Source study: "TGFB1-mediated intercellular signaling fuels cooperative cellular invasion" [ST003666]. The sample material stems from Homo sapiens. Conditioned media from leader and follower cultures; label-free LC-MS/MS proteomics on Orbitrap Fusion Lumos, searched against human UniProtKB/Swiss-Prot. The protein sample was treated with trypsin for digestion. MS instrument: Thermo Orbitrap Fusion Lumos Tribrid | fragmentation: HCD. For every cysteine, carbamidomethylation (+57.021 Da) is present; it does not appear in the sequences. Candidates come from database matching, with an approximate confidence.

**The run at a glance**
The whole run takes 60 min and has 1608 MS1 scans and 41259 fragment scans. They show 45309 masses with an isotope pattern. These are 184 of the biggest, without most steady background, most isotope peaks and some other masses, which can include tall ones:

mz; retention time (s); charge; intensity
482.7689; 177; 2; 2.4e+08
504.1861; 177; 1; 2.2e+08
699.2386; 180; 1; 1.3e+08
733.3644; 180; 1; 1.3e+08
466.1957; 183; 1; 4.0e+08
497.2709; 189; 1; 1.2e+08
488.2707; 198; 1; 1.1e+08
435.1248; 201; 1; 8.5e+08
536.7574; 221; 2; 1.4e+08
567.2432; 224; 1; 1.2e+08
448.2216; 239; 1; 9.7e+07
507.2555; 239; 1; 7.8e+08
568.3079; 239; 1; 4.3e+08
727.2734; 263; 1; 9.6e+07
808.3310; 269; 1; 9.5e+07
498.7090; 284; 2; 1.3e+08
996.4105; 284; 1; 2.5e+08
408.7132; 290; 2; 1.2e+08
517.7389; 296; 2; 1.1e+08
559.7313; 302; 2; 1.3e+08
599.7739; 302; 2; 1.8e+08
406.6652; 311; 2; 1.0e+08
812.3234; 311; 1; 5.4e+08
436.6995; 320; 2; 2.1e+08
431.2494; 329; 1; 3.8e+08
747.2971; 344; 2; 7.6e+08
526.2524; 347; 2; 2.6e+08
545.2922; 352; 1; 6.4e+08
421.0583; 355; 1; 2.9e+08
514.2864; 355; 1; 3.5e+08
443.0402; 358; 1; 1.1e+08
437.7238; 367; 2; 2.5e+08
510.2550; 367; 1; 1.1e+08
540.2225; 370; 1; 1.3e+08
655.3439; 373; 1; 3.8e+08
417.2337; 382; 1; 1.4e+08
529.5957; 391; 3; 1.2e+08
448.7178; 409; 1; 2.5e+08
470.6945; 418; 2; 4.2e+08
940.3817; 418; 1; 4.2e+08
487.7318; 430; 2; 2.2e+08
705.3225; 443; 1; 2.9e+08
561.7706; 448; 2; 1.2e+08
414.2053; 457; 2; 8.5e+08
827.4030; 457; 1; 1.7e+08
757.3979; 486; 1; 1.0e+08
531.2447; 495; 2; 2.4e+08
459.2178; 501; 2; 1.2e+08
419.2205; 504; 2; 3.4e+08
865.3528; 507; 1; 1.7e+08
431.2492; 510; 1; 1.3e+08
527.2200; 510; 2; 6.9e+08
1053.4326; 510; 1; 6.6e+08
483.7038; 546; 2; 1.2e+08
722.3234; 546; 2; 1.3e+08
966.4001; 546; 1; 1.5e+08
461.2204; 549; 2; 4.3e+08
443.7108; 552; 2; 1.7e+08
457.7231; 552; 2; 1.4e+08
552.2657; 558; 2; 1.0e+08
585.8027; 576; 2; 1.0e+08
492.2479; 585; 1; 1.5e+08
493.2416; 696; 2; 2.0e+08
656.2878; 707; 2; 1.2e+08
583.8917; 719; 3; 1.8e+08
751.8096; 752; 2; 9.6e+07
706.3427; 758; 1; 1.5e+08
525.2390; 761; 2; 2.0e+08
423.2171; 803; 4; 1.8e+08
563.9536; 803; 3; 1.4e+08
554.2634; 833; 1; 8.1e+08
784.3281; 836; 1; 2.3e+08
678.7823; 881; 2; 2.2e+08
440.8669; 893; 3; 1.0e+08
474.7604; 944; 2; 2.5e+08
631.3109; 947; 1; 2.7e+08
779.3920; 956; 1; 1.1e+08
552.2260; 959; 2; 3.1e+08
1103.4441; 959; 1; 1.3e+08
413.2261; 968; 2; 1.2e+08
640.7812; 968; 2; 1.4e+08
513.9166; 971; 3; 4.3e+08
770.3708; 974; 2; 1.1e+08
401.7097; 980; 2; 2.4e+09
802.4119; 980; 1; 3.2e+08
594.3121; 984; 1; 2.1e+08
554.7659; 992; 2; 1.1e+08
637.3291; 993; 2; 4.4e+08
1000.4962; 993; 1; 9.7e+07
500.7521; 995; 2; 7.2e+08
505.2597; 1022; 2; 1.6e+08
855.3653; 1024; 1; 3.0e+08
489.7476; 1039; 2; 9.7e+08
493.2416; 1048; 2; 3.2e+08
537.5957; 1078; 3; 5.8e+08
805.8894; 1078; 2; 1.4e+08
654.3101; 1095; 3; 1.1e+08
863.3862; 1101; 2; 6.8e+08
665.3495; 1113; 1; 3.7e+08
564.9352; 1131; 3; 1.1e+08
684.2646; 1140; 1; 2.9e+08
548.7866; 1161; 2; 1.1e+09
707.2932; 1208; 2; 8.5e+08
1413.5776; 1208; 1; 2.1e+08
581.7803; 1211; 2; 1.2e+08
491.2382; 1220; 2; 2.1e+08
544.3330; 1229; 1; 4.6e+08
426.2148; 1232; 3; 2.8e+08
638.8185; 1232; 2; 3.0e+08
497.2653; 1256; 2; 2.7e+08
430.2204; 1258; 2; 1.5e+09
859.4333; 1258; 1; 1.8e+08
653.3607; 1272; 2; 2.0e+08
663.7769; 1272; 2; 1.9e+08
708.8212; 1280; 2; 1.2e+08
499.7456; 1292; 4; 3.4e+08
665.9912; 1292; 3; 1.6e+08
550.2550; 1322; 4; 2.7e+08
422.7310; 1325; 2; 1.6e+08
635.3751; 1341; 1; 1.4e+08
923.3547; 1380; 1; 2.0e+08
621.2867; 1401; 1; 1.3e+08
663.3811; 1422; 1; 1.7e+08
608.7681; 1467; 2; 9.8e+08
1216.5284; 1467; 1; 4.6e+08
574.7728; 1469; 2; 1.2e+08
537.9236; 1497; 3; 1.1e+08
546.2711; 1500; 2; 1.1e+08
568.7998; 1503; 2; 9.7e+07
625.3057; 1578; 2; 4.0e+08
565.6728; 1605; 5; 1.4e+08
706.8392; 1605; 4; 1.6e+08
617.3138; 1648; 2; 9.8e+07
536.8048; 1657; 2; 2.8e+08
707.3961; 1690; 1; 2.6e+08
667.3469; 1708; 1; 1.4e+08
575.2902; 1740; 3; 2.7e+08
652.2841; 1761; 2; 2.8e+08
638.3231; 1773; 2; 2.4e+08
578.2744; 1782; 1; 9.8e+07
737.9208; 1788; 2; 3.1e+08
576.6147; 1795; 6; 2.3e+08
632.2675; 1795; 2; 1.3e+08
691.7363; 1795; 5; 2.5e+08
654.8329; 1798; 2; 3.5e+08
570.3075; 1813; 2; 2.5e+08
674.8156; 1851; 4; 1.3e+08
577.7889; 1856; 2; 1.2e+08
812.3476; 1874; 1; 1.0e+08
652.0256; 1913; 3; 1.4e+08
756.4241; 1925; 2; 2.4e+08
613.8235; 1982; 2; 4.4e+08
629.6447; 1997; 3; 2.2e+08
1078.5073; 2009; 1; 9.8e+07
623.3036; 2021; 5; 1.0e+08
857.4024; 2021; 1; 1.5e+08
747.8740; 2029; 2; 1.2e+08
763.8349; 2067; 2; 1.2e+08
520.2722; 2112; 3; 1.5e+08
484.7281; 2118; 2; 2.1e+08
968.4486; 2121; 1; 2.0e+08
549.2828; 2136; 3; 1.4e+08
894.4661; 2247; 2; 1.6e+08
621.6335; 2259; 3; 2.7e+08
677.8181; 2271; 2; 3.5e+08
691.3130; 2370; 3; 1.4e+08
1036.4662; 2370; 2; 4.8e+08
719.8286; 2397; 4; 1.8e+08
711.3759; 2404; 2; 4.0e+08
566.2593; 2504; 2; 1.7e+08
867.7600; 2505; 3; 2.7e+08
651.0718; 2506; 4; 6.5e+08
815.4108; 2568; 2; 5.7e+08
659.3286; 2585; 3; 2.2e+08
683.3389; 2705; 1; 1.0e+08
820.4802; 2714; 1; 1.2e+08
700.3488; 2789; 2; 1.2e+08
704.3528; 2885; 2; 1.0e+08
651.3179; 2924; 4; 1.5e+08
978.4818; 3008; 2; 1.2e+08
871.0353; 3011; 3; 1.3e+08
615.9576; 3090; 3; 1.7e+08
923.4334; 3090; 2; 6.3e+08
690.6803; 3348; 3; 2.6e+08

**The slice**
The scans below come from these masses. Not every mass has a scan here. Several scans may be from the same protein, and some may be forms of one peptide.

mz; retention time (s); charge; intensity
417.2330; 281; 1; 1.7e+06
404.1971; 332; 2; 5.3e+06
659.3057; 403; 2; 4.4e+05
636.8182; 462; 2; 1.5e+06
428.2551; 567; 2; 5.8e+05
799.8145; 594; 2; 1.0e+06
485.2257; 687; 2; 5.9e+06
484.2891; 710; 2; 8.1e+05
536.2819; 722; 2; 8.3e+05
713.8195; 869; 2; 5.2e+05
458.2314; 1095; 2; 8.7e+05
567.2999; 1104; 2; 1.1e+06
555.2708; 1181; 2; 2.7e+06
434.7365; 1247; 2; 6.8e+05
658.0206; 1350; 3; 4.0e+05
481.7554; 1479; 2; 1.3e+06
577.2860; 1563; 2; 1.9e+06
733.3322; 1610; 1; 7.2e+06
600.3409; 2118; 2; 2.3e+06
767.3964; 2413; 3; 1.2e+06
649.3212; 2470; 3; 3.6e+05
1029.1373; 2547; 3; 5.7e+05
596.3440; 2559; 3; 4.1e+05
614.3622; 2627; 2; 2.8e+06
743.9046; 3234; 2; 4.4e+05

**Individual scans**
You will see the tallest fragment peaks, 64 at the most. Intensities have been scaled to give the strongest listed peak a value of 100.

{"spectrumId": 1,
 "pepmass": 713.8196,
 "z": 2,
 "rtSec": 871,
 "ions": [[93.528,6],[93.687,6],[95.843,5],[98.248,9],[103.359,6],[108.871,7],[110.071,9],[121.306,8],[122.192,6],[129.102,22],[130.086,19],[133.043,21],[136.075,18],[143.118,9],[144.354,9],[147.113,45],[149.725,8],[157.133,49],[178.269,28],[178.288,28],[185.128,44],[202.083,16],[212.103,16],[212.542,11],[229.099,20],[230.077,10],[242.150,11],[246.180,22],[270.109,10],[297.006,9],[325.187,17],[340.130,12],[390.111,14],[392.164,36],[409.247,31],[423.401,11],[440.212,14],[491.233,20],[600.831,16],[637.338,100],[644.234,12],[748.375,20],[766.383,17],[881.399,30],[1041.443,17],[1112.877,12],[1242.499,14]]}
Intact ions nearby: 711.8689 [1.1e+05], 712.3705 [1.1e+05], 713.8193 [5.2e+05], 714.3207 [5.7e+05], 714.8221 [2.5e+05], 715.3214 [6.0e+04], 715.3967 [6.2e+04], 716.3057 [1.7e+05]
Annotated peaks: 129.102: y1-H2O, 130.086: y1-NH3, 133.043: imm(C(cam)), 136.075: imm(Y), 147.113: y1, 157.133: a2, 185.128: b2, 202.083: int(SN), 229.099: int(PM), 246.180: y2, 390.111: int(NCD), 392.164: int(PMY), 409.247: y3, 491.233: int(PMYV), 637.338: y5, 644.234: b6-NH3, 748.375: y6-H2O, 766.383: y6, 881.399: y7, 1041.443: y8, 1242.499: y10
Putative IDs:
* LASNCDEPMYVK (confidence 0.99)
Source protein: Small ribosomal subunit protein eS12 (RPS12, P25398)

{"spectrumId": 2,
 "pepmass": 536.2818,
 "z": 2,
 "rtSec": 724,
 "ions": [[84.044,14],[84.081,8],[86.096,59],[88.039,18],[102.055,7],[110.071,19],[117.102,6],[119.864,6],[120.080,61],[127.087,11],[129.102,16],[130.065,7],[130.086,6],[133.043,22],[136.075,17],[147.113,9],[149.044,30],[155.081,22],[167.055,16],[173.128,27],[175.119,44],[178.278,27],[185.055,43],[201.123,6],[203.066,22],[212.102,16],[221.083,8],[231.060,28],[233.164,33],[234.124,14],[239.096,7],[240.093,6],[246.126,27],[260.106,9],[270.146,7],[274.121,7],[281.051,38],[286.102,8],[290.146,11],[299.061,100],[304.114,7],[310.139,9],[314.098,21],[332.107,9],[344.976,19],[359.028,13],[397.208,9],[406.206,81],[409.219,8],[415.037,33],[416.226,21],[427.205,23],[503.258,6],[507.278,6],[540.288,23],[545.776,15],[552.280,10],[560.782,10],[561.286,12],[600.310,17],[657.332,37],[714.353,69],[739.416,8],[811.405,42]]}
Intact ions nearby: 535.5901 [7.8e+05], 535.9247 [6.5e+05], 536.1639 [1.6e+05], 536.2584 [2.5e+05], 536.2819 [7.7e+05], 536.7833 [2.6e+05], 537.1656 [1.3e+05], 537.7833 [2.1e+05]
Annotated peaks: 86.096: imm(L/I), 120.080: imm(F), 175.119: y1, 212.102: int(PGG), 233.164: a2, 406.206: y9 2+, 416.226: y4, 503.258: y5, 600.310: y6, 657.332: y7, 714.353: y8, 811.405: y9
Putative IDs:
* FIPGGPSPGSR (confidence 0.99)
Source protein: Putative phospholipase B-like 2 (PLBD2, Q8NHP8)

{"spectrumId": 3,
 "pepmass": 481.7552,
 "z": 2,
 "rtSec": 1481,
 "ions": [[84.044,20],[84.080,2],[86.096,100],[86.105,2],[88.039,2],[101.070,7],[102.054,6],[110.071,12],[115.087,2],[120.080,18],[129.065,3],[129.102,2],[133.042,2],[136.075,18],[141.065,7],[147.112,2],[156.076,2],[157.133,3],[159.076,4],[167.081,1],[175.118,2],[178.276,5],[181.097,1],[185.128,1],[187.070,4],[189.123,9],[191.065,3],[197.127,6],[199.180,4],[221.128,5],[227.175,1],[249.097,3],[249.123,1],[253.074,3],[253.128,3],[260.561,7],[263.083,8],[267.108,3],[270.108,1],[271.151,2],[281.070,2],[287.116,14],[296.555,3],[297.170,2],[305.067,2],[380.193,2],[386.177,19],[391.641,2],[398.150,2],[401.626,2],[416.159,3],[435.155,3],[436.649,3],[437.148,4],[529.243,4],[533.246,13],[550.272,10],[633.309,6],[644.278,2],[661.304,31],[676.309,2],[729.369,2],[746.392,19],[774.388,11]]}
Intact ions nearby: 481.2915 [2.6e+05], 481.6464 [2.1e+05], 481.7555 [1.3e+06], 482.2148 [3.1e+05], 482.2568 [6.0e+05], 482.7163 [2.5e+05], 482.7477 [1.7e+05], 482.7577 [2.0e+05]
Annotated peaks: 84.044: imm(Q-NH3), 86.096: imm(L/I), 88.039: imm(D), 101.070: imm(Q), 120.080: imm(F), 189.123: y2, 199.180: int(LI-CO), 227.175: int(LI), 271.151: b2, 386.177: b3, 533.246: b4, 633.309: a5, 644.278: b5-NH3, 661.304: b5, 746.392: a6, 774.388: b6
Putative IDs:
* RNDFQLIG (confidence 0.90)
Source protein: Eukaryotic translation initiation factor 5A-1 (EIF5A, P63241) (or a close relative)

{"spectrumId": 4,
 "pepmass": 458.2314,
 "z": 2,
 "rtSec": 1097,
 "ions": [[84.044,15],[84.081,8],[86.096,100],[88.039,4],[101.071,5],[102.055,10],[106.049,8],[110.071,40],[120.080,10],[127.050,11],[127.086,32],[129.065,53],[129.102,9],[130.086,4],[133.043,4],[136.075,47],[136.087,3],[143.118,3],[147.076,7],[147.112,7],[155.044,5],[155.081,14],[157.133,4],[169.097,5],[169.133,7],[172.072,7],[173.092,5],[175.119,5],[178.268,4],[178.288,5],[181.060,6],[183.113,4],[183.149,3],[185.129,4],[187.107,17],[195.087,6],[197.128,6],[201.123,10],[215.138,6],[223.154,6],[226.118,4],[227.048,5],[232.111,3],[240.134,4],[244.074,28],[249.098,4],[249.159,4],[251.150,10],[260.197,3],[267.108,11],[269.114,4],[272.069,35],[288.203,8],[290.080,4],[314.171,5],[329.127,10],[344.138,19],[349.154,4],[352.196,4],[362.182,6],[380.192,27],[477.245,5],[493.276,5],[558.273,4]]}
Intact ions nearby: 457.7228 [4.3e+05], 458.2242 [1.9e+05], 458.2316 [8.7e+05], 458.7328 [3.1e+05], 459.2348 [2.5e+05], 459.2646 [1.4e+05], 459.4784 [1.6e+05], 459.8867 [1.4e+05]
Annotated peaks: no ion series assigned
Putative IDs: not identified

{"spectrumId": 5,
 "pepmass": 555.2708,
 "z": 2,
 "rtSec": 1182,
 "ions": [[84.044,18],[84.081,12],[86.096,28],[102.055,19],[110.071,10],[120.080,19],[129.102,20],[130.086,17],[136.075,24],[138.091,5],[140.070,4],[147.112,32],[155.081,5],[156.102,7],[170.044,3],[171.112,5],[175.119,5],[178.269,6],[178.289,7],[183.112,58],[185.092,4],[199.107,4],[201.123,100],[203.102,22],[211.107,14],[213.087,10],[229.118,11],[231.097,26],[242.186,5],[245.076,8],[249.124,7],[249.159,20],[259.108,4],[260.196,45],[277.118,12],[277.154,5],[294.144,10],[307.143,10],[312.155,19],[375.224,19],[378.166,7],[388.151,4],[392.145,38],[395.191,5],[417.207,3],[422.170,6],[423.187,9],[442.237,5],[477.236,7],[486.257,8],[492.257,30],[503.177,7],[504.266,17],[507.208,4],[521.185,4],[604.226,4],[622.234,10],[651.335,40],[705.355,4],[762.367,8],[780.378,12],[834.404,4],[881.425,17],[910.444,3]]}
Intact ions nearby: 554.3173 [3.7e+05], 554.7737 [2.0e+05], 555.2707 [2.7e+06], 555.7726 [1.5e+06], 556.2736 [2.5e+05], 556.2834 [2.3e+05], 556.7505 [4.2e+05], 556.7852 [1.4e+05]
Annotated peaks: 84.044: imm(E-H2O), 84.081: imm(K-NH3), 86.096: imm(L/I), 102.055: a1, 120.080: imm(F), 129.102: y1-H2O, 130.086: y1-NH3, 147.112: y1, 201.123: a2, 203.102: int(TE-CO), 211.107: b2-H2O, 213.087: int(TE-H2O), 229.118: b2, 231.097: int(TE), 242.186: y2-H2O, 245.076: int(ED), 249.124: int(EF-CO), 259.108: int(EF-H2O), 260.196: y2, 277.118: int(EF), 312.155: b3-H2O, 375.224: y3, 378.166: int(TEF), 392.145: int(FED), 477.236: int(VTEF), 486.257: y4-H2O, 504.266: y4, 507.208: int(TEFE), 521.185: int(EFED), 651.335: y5, 762.367: y6-H2O, 780.378: y6, 881.425: y7
Putative IDs:
* EVTEFEDIK (confidence 0.99)
Source protein: Protein SET (SET, Q01105) (or a close relative)

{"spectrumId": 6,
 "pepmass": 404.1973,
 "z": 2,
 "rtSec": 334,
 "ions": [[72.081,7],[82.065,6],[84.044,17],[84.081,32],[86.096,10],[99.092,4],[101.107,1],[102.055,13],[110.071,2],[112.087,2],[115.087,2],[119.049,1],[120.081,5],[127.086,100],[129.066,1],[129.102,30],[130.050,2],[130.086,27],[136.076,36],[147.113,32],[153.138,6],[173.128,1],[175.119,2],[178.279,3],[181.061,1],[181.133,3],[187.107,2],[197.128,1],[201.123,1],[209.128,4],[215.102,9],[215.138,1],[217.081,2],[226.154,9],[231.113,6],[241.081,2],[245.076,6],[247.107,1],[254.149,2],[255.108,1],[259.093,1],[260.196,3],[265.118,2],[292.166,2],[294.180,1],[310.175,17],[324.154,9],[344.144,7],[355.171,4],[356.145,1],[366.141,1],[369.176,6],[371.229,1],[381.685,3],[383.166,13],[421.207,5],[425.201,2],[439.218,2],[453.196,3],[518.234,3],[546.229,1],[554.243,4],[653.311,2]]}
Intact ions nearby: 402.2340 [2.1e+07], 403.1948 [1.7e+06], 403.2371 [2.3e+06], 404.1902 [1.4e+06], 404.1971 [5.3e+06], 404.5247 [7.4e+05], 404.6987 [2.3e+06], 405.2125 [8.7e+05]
Annotated peaks: 84.044: imm(E-H2O), 84.081: imm(K-NH3), 101.107: imm(K), 102.055: a1, 129.102: y1-H2O, 130.086: y1-NH3, 136.076: imm(Y), 147.113: y1, 292.166: y2-H2O, 310.175: y2, 324.154: b3, 369.176: int(PPSS)
Putative IDs:
* EPPSSYK (confidence 0.80)
Source protein: Glycoprotein integral membrane protein 1 (GINM1, Q9NU53), if the peptide is right

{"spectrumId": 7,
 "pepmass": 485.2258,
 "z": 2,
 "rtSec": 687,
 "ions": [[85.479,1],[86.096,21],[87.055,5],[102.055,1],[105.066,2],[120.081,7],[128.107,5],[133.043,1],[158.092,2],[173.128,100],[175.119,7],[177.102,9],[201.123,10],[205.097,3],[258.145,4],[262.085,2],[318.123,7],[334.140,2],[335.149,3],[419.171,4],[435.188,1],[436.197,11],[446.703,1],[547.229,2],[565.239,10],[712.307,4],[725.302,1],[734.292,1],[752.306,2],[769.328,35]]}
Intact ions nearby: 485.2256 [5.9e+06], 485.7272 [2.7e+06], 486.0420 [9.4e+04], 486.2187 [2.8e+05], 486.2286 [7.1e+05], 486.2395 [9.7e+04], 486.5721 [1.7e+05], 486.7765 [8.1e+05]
Annotated peaks: 86.096: imm(L/I), 102.055: imm(E), 120.081: imm(F), 133.043: imm(C(cam)), 158.092: y1-NH3, 173.128: a2, 175.119: y1, 177.102: int(GF-CO), 201.123: b2, 205.097: int(GF), 258.145: b3, 262.085: int(TC), 318.123: y2-NH3, 334.140: int(GFE), 335.149: y2, 419.171: y3-NH3, 435.188: int(GFET), 436.197: y3, 547.229: y4-H2O, 565.239: y4, 712.307: y5, 752.306: y6-NH3, 769.328: y6
Putative IDs:
* SIGFETCR (confidence 0.99)
Source protein: CD44 antigen (CD44, P16070)

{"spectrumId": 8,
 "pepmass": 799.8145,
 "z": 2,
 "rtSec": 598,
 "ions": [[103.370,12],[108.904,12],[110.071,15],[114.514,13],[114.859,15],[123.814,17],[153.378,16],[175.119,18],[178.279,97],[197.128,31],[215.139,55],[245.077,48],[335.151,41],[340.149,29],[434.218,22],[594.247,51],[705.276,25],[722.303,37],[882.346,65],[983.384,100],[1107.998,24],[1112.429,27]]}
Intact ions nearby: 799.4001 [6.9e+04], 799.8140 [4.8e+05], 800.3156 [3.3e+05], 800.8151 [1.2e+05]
Annotated peaks: 175.119: y1, 215.139: a2, 245.077: int(DE), 335.151: y2, 340.149: b3-H2O, 434.218: y3, 594.247: y4, 705.276: y5-NH3, 722.303: y5, 882.346: y6, 983.384: y7, 1112.429: y8
Putative IDs:
* ELDEETCQCVCR (confidence 0.99)
Source protein: Vascular endothelial growth factor C (VEGFC, P49767)

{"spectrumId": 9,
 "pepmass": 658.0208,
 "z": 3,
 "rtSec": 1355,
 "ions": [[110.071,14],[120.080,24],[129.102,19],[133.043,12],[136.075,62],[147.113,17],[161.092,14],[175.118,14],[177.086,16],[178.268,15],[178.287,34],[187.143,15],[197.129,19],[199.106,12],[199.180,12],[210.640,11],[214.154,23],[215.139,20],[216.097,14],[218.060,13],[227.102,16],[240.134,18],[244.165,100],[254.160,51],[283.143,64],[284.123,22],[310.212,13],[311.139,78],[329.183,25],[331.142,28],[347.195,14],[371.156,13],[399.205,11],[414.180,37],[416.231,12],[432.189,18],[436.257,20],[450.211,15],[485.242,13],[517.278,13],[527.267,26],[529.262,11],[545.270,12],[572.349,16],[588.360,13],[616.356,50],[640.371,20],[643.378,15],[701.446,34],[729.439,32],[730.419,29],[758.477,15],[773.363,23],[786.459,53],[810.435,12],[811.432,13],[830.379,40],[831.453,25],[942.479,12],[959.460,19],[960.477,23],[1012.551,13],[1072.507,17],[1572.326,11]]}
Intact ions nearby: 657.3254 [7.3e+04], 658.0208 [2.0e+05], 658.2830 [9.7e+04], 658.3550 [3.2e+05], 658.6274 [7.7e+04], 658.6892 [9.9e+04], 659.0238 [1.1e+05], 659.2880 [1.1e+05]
Annotated peaks: 129.102: y1-H2O, 147.113: y1, 216.097: int(SAG), 244.165: y2, 254.160: b2, 284.123: int(GPE), 329.183: int(SAGL), 416.231: y9 2+, 436.257: int(PPALG), 545.270: y11 2+, 588.360: a6, 616.356: b6, 643.378: y7, 701.446: a7, 729.439: b7, 730.419: y8, 786.459: b8, 811.432: y17 2+, 831.453: y9, 942.479: y10-H2O, 1012.551: b10, 1072.507: y11-NH3
Putative IDs:
* PRPPPALGPEETSASAGLPK (confidence 0.99)
Source protein: Protein SET (SET, Q01105)

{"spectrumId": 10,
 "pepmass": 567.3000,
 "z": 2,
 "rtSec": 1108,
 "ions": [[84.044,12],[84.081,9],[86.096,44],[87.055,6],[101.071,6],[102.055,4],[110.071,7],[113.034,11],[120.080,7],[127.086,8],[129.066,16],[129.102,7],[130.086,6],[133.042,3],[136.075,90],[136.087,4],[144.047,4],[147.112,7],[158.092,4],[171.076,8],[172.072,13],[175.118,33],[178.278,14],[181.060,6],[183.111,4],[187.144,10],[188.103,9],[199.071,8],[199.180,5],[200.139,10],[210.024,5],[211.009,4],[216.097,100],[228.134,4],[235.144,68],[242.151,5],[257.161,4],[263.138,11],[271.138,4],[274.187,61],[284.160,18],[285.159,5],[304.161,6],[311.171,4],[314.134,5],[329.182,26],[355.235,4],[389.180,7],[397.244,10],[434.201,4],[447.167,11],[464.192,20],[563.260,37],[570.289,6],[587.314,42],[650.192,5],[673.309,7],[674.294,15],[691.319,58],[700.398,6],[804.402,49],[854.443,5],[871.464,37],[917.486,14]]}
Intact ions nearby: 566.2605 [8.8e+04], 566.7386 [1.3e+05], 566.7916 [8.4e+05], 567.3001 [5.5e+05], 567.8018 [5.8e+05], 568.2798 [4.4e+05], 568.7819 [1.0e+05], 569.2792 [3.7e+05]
Annotated peaks: 86.096: imm(L/I), 87.055: imm(N), 136.075: imm(Y), 158.092: y1-NH3, 172.072: int(GN), 175.118: y1, 200.139: int(NL-CO), 228.134: int(NL), 235.144: a2, 257.161: y2-NH3, 263.138: b2, 271.138: int(VGN), 274.187: y2, 314.134: int(PTD), 434.201: b4, 570.289: y5-NH3, 587.314: y5, 700.398: y6, 854.443: y8-NH3, 871.464: y8
Putative IDs:
* YVGNLPTDVR (confidence 0.99)
Source protein: Serine/arginine-rich splicing factor 9 (SRSF9, Q13242)

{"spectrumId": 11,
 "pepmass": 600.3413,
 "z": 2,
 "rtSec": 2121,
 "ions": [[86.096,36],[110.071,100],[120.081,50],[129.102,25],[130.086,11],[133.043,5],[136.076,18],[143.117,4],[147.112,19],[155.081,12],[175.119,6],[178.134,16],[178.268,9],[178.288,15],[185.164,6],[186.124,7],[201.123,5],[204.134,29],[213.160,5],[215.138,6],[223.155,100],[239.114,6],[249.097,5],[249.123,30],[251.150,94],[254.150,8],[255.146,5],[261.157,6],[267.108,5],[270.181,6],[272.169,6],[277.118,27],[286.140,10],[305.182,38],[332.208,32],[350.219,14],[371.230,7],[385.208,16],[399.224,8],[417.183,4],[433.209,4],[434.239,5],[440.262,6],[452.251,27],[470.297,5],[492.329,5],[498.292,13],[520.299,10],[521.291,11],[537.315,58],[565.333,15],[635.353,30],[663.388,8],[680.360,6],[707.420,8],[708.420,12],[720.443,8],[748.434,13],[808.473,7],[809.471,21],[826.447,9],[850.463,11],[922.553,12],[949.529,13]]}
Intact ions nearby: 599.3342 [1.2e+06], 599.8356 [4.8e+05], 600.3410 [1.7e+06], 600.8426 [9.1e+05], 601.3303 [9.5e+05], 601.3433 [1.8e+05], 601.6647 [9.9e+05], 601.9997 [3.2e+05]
Annotated peaks: 86.096: imm(L/I), 110.071: imm(H), 120.081: imm(F), 129.102: y1-H2O, 130.086: y1-NH3, 147.112: y1, 185.164: int(LV-CO), 186.124: y2-H2O, 204.134: y2, 213.160: int(LV), 223.155: a2, 249.123: int(FT), 251.150: b2, 261.157: int(IF), 270.181: int(LVG), 286.140: int(GID), 305.182: y3, 332.208: b3-H2O, 350.219: b3, 385.208: int(VGID), 399.224: int(GIDI), 434.239: y4-H2O, 452.251: y4, 565.333: y5, 635.353: b6, 680.360: y6, 720.443: a7, 748.434: b7, 850.463: y8, 949.529: y9
Putative IDs:
* HLVGIDIFTGK (confidence 0.99)
Source protein: Eukaryotic translation initiation factor 5A-1 (EIF5A, P63241) (or a close relative)

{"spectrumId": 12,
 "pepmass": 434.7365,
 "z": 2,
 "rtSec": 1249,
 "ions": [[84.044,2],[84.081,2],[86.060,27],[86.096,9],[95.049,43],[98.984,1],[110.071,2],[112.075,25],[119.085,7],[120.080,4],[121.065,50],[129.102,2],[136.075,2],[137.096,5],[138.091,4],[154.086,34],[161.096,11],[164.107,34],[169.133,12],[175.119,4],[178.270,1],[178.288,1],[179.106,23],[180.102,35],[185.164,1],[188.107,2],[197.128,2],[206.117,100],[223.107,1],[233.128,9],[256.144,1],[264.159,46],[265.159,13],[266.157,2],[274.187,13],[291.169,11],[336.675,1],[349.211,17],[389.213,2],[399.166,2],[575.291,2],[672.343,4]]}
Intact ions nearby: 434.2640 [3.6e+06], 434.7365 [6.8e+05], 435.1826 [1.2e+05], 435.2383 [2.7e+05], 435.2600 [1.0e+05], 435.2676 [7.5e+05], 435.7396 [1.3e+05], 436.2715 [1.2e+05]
Annotated peaks: 169.133: a2, 175.119: y1, 197.128: b2, 274.187: y2, 336.675: y5 2+, 389.213: y3, 575.291: y4, 672.343: y5
Putative IDs:
* PVPWDVR (confidence 0.75)
Source protein: Transmembrane protein 132A (TMEM132A, Q24JP5), if the peptide is right

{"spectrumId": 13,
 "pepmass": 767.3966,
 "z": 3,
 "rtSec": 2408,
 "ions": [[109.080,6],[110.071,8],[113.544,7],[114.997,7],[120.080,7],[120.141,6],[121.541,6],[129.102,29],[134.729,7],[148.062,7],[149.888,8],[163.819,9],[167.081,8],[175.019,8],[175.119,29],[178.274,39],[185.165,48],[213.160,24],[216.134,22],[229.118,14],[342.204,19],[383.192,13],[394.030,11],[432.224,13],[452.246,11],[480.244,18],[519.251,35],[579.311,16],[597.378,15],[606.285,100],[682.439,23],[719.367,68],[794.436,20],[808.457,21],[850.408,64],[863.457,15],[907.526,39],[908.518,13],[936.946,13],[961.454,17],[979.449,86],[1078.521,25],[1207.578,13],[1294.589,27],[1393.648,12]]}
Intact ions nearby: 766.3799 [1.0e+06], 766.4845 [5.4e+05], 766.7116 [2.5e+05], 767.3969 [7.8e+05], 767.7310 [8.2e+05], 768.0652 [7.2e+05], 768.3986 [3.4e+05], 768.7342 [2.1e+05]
Annotated peaks: 175.119: y1, 185.165: a2, 213.160: b2, 216.134: int(SK), 229.118: int(EV), 383.192: int(PEGV), 432.224: y3, 480.244: int(PPEGV), 519.251: y4, 579.311: int(PPEGVV), 606.285: y5, 719.367: y6, 808.457: b8, 850.408: y7, 907.526: b9, 936.946: y17 2+, 979.449: y8, 1078.521: y9, 1294.589: y11, 1393.648: y12
Putative IDs:
* VLSKPPEGVVSEVEMLSSQER (confidence 0.99)
Source protein: A-kinase anchor protein 12 (AKAP12, Q02952)

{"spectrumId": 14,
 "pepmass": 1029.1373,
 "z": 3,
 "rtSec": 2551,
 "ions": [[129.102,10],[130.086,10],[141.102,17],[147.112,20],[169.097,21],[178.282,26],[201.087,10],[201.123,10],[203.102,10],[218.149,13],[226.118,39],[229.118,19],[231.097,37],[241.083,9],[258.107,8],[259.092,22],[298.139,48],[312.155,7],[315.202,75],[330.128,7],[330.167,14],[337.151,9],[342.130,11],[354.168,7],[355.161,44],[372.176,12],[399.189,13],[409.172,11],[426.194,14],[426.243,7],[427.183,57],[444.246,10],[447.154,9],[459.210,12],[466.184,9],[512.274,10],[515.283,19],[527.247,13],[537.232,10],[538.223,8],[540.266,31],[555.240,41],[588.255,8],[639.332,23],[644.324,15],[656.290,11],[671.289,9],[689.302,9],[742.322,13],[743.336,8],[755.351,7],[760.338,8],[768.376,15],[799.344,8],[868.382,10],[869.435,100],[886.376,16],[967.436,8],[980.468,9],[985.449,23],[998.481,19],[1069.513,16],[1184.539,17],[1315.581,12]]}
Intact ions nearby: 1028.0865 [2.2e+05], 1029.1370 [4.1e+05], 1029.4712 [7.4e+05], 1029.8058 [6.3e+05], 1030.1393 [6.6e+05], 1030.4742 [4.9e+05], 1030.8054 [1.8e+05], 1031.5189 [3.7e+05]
Annotated peaks: 129.102: y1-H2O, 130.086: y1-NH3, 141.102: int(PA-CO), 147.112: y1, 169.097: int(PA), 201.087: int(AE), 201.123: y2-NH3, 203.102: a2, 218.149: y2, 226.118: int(PQ), 229.118: int(EV), 231.097: b2, 241.083: int(EE-H2O), 258.107: int(QE), 259.092: int(EE), 298.139: int(PAE), 312.155: b3-H2O, 315.202: y3, 330.128: int(AEE), 330.167: b3, 337.151: int(EPQ-H2O), 354.168: int(EEL-H2O), 355.161: int(EPQ), 372.176: int(EEL), 427.183: int(PAEE), 444.246: y4, 447.154: int(EMDA), 459.210: b4, 515.283: y5, 540.266: int(PAEEL), 555.240: int(PQEAE), 588.255: b5, 639.332: int(PAEELV), 644.324: y6, 671.289: b6-H2O, 689.302: b6, 742.322: b7-H2O, 755.351: y7-NH3, 760.338: b7, 799.344: b8-H2O, 869.435: y8, 886.376: b9-H2O, 980.468: y9-H2O, 985.449: b10-H2O, 998.481: y9, 1069.513: y10, 1184.539: y11, 1315.581: y12
Putative IDs:
* TEVEETAGSVPAEELVEMDAEPQEAEPAK (confidence 0.99)
Source protein: A-kinase anchor protein 12 (AKAP12, Q02952)

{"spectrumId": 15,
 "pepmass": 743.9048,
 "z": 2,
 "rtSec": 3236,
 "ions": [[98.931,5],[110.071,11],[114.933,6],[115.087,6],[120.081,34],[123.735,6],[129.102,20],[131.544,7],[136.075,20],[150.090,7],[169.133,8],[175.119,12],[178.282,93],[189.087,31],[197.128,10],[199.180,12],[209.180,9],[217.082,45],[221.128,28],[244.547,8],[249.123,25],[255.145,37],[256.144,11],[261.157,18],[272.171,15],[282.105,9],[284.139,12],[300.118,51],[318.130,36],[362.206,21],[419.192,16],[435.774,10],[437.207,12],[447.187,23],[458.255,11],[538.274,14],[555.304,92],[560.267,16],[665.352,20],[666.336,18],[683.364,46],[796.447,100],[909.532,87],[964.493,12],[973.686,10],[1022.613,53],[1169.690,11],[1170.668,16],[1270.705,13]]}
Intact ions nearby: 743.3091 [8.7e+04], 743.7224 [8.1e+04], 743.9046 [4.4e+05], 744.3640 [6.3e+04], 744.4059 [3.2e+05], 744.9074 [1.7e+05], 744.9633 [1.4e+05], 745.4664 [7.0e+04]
Annotated peaks: 120.081: imm(F), 175.119: y1, 189.087: a2, 217.082: b2, 221.128: int(TF-CO), 249.123: int(TF), 255.145: y2-NH3, 256.144: int(PW-CO), 272.171: y2, 284.139: int(PW), 300.118: b3-H2O, 318.130: b3, 362.206: int(TFL), 447.187: b4-H2O, 458.255: y3, 538.274: y4-NH3, 555.304: y4, 560.267: b5-H2O, 666.336: y5-NH3, 683.364: y5, 796.447: y6, 909.532: y7, 1022.613: y8, 1169.690: y9
Putative IDs:
* SETFLLLQPWPR (confidence 0.99)
Source protein: Transmembrane protein 132A (TMEM132A, Q24JP5)

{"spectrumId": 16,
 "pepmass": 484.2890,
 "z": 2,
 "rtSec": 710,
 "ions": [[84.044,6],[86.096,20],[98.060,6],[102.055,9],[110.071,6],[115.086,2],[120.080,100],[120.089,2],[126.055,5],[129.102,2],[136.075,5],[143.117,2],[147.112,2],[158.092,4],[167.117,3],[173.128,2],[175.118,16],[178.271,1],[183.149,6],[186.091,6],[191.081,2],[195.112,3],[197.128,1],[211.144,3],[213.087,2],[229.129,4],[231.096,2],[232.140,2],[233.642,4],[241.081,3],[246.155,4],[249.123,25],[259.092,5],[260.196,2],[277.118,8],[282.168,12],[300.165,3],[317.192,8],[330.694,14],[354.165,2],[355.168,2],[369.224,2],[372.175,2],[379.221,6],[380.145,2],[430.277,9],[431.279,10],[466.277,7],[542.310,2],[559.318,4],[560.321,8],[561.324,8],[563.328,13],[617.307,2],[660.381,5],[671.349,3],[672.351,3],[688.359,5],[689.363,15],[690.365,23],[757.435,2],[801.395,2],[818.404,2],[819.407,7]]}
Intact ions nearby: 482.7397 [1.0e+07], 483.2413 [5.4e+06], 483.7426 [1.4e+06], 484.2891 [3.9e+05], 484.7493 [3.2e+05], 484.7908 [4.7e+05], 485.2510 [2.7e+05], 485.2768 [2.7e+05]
Annotated peaks: 86.096: imm(L/I), 158.092: y1-NH3, 175.118: y1, 183.149: a2, 211.144: b2, 233.642: y4 2+, 282.168: y5 2+, 330.694: y6 2+, 369.224: y3, 379.221: y7 2+, 466.277: y4, 563.328: y5, 660.381: y6, 757.435: y7
Putative IDs:
* PLPPPPPPR (confidence 0.99)
Source protein: Heterogeneous nuclear ribonucleoprotein K (HNRNPK, P61978) (or a close relative)

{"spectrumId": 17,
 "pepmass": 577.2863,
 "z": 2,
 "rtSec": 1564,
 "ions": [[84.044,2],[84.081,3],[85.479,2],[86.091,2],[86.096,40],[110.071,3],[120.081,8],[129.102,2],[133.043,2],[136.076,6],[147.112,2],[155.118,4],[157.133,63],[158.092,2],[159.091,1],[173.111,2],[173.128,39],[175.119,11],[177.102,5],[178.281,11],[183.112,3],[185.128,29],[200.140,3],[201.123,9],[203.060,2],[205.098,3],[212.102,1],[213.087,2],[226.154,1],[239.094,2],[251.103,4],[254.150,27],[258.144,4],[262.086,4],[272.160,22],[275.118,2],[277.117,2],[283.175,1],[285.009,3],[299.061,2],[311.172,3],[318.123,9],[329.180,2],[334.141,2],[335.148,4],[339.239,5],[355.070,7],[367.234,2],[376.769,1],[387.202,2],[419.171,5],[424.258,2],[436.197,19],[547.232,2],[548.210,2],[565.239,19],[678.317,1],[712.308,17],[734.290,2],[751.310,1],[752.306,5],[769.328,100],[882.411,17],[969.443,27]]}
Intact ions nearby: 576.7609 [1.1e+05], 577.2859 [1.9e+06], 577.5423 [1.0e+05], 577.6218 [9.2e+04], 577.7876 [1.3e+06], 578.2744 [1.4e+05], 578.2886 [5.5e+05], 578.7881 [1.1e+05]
Against scan 7, the neutral mass is about 184.12 Da heavier. Recurring here: scan 7's y1, y2, y3, y4, y5 and y6.
Annotated peaks: 84.044: imm(E-H2O), 86.096: imm(L/I), 120.081: imm(F), 133.043: imm(C(cam)), 157.133: a2, 158.092: y1-NH3, 173.128: int(LS-CO), 175.119: y1, 177.102: int(GF-CO), 183.112: int(LS-H2O), 185.128: b2, 201.123: int(LS), 205.098: int(GF), 254.150: b3-H2O, 258.144: int(SIG), 262.086: int(TC), 272.160: b3, 277.117: int(FE), 318.123: y2-NH3, 334.141: int(GFE), 335.148: y2, 367.234: b4-H2O, 419.171: y3-NH3, 424.258: b5-H2O, 436.197: y3, 547.232: y4-H2O, 548.210: y4-NH3, 565.239: y4, 712.308: y5, 752.306: y6-NH3, 769.328: y6, 882.411: y7, 969.443: y8
Putative IDs:
* ALSIGFETCR (confidence 0.99)
Source protein: CD44 antigen (CD44, P16070)

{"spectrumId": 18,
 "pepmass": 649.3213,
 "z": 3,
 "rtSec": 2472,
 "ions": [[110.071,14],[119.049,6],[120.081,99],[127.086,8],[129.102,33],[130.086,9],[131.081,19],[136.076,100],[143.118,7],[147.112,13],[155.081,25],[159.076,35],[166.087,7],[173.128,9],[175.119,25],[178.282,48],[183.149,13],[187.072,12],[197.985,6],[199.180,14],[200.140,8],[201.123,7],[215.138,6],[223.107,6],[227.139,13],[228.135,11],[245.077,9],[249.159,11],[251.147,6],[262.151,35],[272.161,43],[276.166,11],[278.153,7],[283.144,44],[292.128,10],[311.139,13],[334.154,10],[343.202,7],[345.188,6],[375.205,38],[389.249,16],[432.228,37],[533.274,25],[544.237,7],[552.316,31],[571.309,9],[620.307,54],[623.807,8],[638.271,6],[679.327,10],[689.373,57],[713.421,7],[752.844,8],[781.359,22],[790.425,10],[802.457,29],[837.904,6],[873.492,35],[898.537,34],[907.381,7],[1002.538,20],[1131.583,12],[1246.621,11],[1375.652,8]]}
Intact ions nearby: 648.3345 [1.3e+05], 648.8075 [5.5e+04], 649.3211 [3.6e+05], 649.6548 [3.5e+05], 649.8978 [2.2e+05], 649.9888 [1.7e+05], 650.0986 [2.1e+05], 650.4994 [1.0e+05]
Annotated peaks: 110.071: imm(H), 131.081: a2, 136.076: imm(Y), 159.076: b2, 175.119: y1, 187.072: int(GE), 215.138: int(LT), 245.077: int(ED), 272.161: b3, 276.166: y2, 345.188: y5 2+, 389.249: y3, 552.316: y4, 571.309: b6, 620.307: y16 3+, 623.807: y10 2+, 679.327: y11-H2O 2+, 689.373: y5, 752.844: y12 2+, 781.359: y13 2+, 802.457: y6, 837.904: y14 2+, 873.492: y7, 1002.538: y8, 1131.583: y9, 1375.652: y11
Putative IDs:
* SALLGEEDEEALHYLTR (confidence 0.99)
Source protein: Protein SET (SET, Q01105)

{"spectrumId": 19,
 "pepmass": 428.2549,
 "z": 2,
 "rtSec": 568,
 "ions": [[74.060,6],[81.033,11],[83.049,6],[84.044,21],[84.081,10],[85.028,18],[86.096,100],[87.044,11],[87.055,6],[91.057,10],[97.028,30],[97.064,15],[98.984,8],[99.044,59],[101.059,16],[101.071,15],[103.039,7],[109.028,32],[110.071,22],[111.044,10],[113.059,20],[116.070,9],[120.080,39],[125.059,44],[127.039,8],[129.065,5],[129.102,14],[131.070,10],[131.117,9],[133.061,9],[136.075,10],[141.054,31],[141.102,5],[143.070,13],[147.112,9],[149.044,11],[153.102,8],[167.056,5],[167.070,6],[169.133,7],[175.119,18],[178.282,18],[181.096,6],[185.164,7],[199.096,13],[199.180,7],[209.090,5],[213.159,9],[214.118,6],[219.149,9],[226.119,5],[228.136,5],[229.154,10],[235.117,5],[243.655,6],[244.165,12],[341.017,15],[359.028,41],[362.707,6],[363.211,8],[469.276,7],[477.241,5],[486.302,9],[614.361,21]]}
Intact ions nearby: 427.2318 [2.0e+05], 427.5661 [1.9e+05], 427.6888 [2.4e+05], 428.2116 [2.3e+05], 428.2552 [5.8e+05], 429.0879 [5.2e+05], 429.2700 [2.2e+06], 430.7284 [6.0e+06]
Annotated peaks: 74.060: imm(T), 84.044: imm(Q-NH3), 86.096: imm(L/I), 101.071: imm(Q), 175.119: y1, 243.655: y4 2+, 362.707: y7-H2O 2+, 469.276: y4-NH3, 486.302: y4, 614.361: y6
Putative IDs:
* IQGAPTIR (confidence 0.25)
Source protein: Insulin-like growth factor-binding protein 2 (IGFBP2, P18065), if the peptide is right

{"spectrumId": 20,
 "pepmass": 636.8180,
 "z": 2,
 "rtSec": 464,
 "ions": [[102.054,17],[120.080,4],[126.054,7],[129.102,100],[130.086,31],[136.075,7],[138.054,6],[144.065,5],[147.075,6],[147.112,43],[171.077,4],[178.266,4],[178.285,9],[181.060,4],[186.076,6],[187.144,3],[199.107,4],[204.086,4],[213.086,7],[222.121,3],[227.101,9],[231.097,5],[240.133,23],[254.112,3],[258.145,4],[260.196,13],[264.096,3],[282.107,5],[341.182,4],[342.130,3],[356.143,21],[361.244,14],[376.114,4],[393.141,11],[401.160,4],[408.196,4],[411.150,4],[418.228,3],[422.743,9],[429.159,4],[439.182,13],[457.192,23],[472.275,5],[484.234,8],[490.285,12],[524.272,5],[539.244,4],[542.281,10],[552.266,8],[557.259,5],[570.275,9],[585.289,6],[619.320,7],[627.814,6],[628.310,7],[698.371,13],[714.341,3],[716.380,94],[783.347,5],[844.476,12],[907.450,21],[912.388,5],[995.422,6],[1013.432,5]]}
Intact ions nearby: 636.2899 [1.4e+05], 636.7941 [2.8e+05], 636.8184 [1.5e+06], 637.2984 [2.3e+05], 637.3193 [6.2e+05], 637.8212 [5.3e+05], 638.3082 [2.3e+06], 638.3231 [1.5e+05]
Annotated peaks: 102.054: imm(E), 129.102: y1-H2O, 130.086: y1-NH3, 147.112: y1, 171.077: a2, 181.060: b2-H2O, 199.107: int(PE-CO), 213.086: int(TE-H2O), 227.101: int(PE), 231.097: int(TE), 240.133: int(EK-H2O), 258.145: int(EK), 260.196: y2, 282.107: b3-H2O, 356.143: int(PEE), 361.244: y3, 411.150: b4-H2O, 422.743: y7 2+, 429.159: b4, 457.192: int(PEET), 472.275: y4-H2O, 490.285: y4, 539.244: b5-H2O, 557.259: b5, 570.275: int(PEETL), 619.320: y5, 627.814: parent-H2O 2+, 628.310: parent-NH3 2+, 698.371: y6-H2O, 716.380: y6, 783.347: b7, 844.476: y7, 912.388: b8, 995.422: b9-H2O, 1013.432: b9
Putative IDs:
* (-17.03)-QSTEKPEETLK (confidence 0.99)
Source protein: A-kinase anchor protein 12 (AKAP12, Q02952)

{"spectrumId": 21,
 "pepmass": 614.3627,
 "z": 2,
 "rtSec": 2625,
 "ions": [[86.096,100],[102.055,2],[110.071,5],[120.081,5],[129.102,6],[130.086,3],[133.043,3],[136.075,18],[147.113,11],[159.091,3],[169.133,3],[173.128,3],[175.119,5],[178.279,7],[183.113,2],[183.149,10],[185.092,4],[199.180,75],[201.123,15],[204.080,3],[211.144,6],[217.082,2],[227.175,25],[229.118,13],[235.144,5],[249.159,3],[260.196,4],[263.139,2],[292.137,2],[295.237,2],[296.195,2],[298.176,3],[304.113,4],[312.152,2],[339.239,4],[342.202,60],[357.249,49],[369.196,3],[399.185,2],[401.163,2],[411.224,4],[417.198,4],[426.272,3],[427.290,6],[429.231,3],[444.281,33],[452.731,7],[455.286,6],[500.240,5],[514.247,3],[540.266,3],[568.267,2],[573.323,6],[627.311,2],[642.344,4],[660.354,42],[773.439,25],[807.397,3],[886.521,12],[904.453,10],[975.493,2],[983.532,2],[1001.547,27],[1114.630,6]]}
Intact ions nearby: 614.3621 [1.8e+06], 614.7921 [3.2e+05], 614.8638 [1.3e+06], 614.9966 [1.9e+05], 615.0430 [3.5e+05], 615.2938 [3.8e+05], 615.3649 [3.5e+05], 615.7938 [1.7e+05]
Annotated peaks: 86.096: imm(L/I), 102.055: imm(E), 129.102: y1-H2O, 130.086: y1-NH3, 147.113: y1, 173.128: int(IS-CO), 183.113: int(IS-H2O), 183.149: int(PI-CO), 185.092: int(SP), 199.180: a2, 201.123: int(IS), 211.144: int(PI), 217.082: int(SE), 227.175: b2, 229.118: int(LD), 260.196: y2, 298.176: int(SPI), 304.113: int(SES), 339.239: y3-H2O, 342.202: b3, 357.249: y3, 401.163: int(SESP), 417.198: int(ISES), 426.272: y4-H2O, 427.290: a4, 429.231: int(DLIS), 444.281: y4, 455.286: b4, 573.323: y5, 642.344: y6-H2O, 660.354: y6, 773.439: y7, 886.521: y8, 983.532: y9-H2O, 1001.547: y9, 1114.630: y10
Putative IDs:
* ILDLISESPIK (confidence 0.99)
Source protein: Heterogeneous nuclear ribonucleoprotein K (HNRNPK, P61978)

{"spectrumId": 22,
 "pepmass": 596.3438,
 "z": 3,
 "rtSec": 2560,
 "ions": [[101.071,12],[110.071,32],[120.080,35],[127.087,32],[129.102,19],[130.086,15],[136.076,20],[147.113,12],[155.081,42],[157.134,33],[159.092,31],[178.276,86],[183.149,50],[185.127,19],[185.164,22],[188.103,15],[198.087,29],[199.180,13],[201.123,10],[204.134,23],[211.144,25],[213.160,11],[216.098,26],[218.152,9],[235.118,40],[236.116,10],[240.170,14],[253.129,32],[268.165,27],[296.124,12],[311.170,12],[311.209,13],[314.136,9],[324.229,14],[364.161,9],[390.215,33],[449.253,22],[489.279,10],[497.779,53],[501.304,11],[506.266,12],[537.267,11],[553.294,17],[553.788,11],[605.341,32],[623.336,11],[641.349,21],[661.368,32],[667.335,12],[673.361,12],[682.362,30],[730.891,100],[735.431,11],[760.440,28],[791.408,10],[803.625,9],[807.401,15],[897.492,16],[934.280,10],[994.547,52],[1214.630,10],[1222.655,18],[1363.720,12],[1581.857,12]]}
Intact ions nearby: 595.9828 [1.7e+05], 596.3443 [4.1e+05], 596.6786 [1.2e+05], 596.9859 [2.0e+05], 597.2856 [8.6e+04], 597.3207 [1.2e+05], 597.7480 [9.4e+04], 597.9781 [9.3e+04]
Annotated peaks: 110.071: imm(H), 129.102: y1-H2O, 130.086: y1-NH3, 147.113: y1, 157.134: a2, 159.092: imm(W), 185.127: b2, 204.134: y2, 268.165: int(GPI), 324.229: int(PII), 364.161: int(EPH), 390.215: y3, 449.253: y8 2+, 489.279: y4, 497.779: y9 2+, 553.294: y10-H2O 2+, 553.788: y10-NH3 2+, 605.341: int(PHVTAV), 661.368: y6, 760.440: y7, 897.492: y8, 994.547: y9, 1222.655: y11
Putative IDs:
* LAGPIIVEPHVTAVWGK (confidence 0.99)
Source protein: Nectin-3 (NECTIN3, Q9NQS3)

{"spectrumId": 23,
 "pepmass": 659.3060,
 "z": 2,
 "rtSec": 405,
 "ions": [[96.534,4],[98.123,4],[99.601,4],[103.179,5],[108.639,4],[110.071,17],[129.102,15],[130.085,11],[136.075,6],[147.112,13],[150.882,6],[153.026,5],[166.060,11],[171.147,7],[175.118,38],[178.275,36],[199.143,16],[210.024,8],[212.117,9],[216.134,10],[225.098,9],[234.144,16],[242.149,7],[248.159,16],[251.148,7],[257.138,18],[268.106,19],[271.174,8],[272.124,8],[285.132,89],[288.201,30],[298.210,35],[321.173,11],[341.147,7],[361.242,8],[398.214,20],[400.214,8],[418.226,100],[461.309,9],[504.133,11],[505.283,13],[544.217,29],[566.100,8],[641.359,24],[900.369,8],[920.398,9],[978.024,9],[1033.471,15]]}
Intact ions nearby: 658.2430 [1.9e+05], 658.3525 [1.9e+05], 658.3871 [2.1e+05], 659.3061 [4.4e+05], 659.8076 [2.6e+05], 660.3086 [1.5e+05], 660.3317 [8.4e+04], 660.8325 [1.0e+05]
Annotated peaks: 110.071: imm(H), 129.102: y1-H2O, 130.085: y1-NH3, 147.112: y1, 216.134: y2-H2O, 234.144: y2, 251.148: int(HL), 257.138: a2, 272.124: int(PSS), 285.132: b2, 321.173: y3, 398.214: b3, 400.214: y4-H2O, 418.226: y4, 900.369: b8, 920.398: y9, 1033.471: y10
Putative IDs:
* FHLNESGDPSSK (confidence 0.99)
Source protein: Protein SET (SET, Q01105) (or a close relative)

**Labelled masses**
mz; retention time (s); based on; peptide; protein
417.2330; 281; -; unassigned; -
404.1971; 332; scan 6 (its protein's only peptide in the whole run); EPPSSYK (uncertain); GINM1, if the peptide is right (rests on one peptide)
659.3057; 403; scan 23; FHLNESGDPSSK; SET (or a close relative)
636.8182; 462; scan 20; (-17.03)-QSTEKPEETLK; AKAP12
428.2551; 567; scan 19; IQGAPTIR (only a guess); IGFBP2, if the peptide is right
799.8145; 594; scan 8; ELDEETCQCVCR; VEGFC
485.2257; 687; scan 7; SIGFETCR; CD44
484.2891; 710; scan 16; PLPPPPPPR; HNRNPK (or a close relative)
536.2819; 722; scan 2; FIPGGPSPGSR; PLBD2
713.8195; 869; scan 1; LASNCDEPMYVK; RPS12
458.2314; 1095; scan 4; unassigned; -
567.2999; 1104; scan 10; YVGNLPTDVR; SRSF9
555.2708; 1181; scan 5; EVTEFEDIK; SET (or a close relative)
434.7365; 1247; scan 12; PVPWDVR (uncertain); TMEM132A, if the peptide is right
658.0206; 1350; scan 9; PRPPPALGPEETSASAGLPK; SET
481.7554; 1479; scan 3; RNDFQLIG; EIF5A (or a close relative)
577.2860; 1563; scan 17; ALSIGFETCR; CD44
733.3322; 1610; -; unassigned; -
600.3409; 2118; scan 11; HLVGIDIFTGK; EIF5A (or a close relative)
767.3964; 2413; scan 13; VLSKPPEGVVSEVEMLSSQER; AKAP12
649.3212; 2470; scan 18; SALLGEEDEEALHYLTR; SET
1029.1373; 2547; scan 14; TEVEETAGSVPAEELVEMDAEPQEAEPAK; AKAP12
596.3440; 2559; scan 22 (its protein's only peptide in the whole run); LAGPIIVEPHVTAVWGK; NECTIN3 (rests on one peptide)
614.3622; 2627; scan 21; ILDLISESPIK; HNRNPK
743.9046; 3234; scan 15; SETFLLLQPWPR; TMEM132A

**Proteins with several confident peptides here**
- Scans 3 and 11: 2 peptides of Eukaryotic translation initiation factor 5A-1 (EIF5A, P63241). These scans cover residues 57-67 and 86-93 of its 154 residues. Each could also come from a close relative.
- Scans 5, 9, 18 and 23: 4 peptides of Protein SET (SET, Q01105). These scans cover residues 16-35, 106-122, 124-132 and 156-167 of its 290 residues. 2 of the peptides could also come from a close relative.
- Scans 7 and 17: 2 peptides of CD44 antigen (CD44, P16070). These scans cover residues 69-78 of its 742 residues.
- Scans 13, 14 and 20: 3 peptides of A-kinase anchor protein 12 (AKAP12, Q02952). These scans cover residues 234-244, 433-461 and 488-508 of its 1782 residues.
- Scans 16 and 21: 2 peptides of Heterogeneous nuclear ribonucleoprotein K (HNRNPK, P61978). These scans cover residues 209-219 and 308-316 of its 463 residues. 1 of the peptides could also come from a close relative.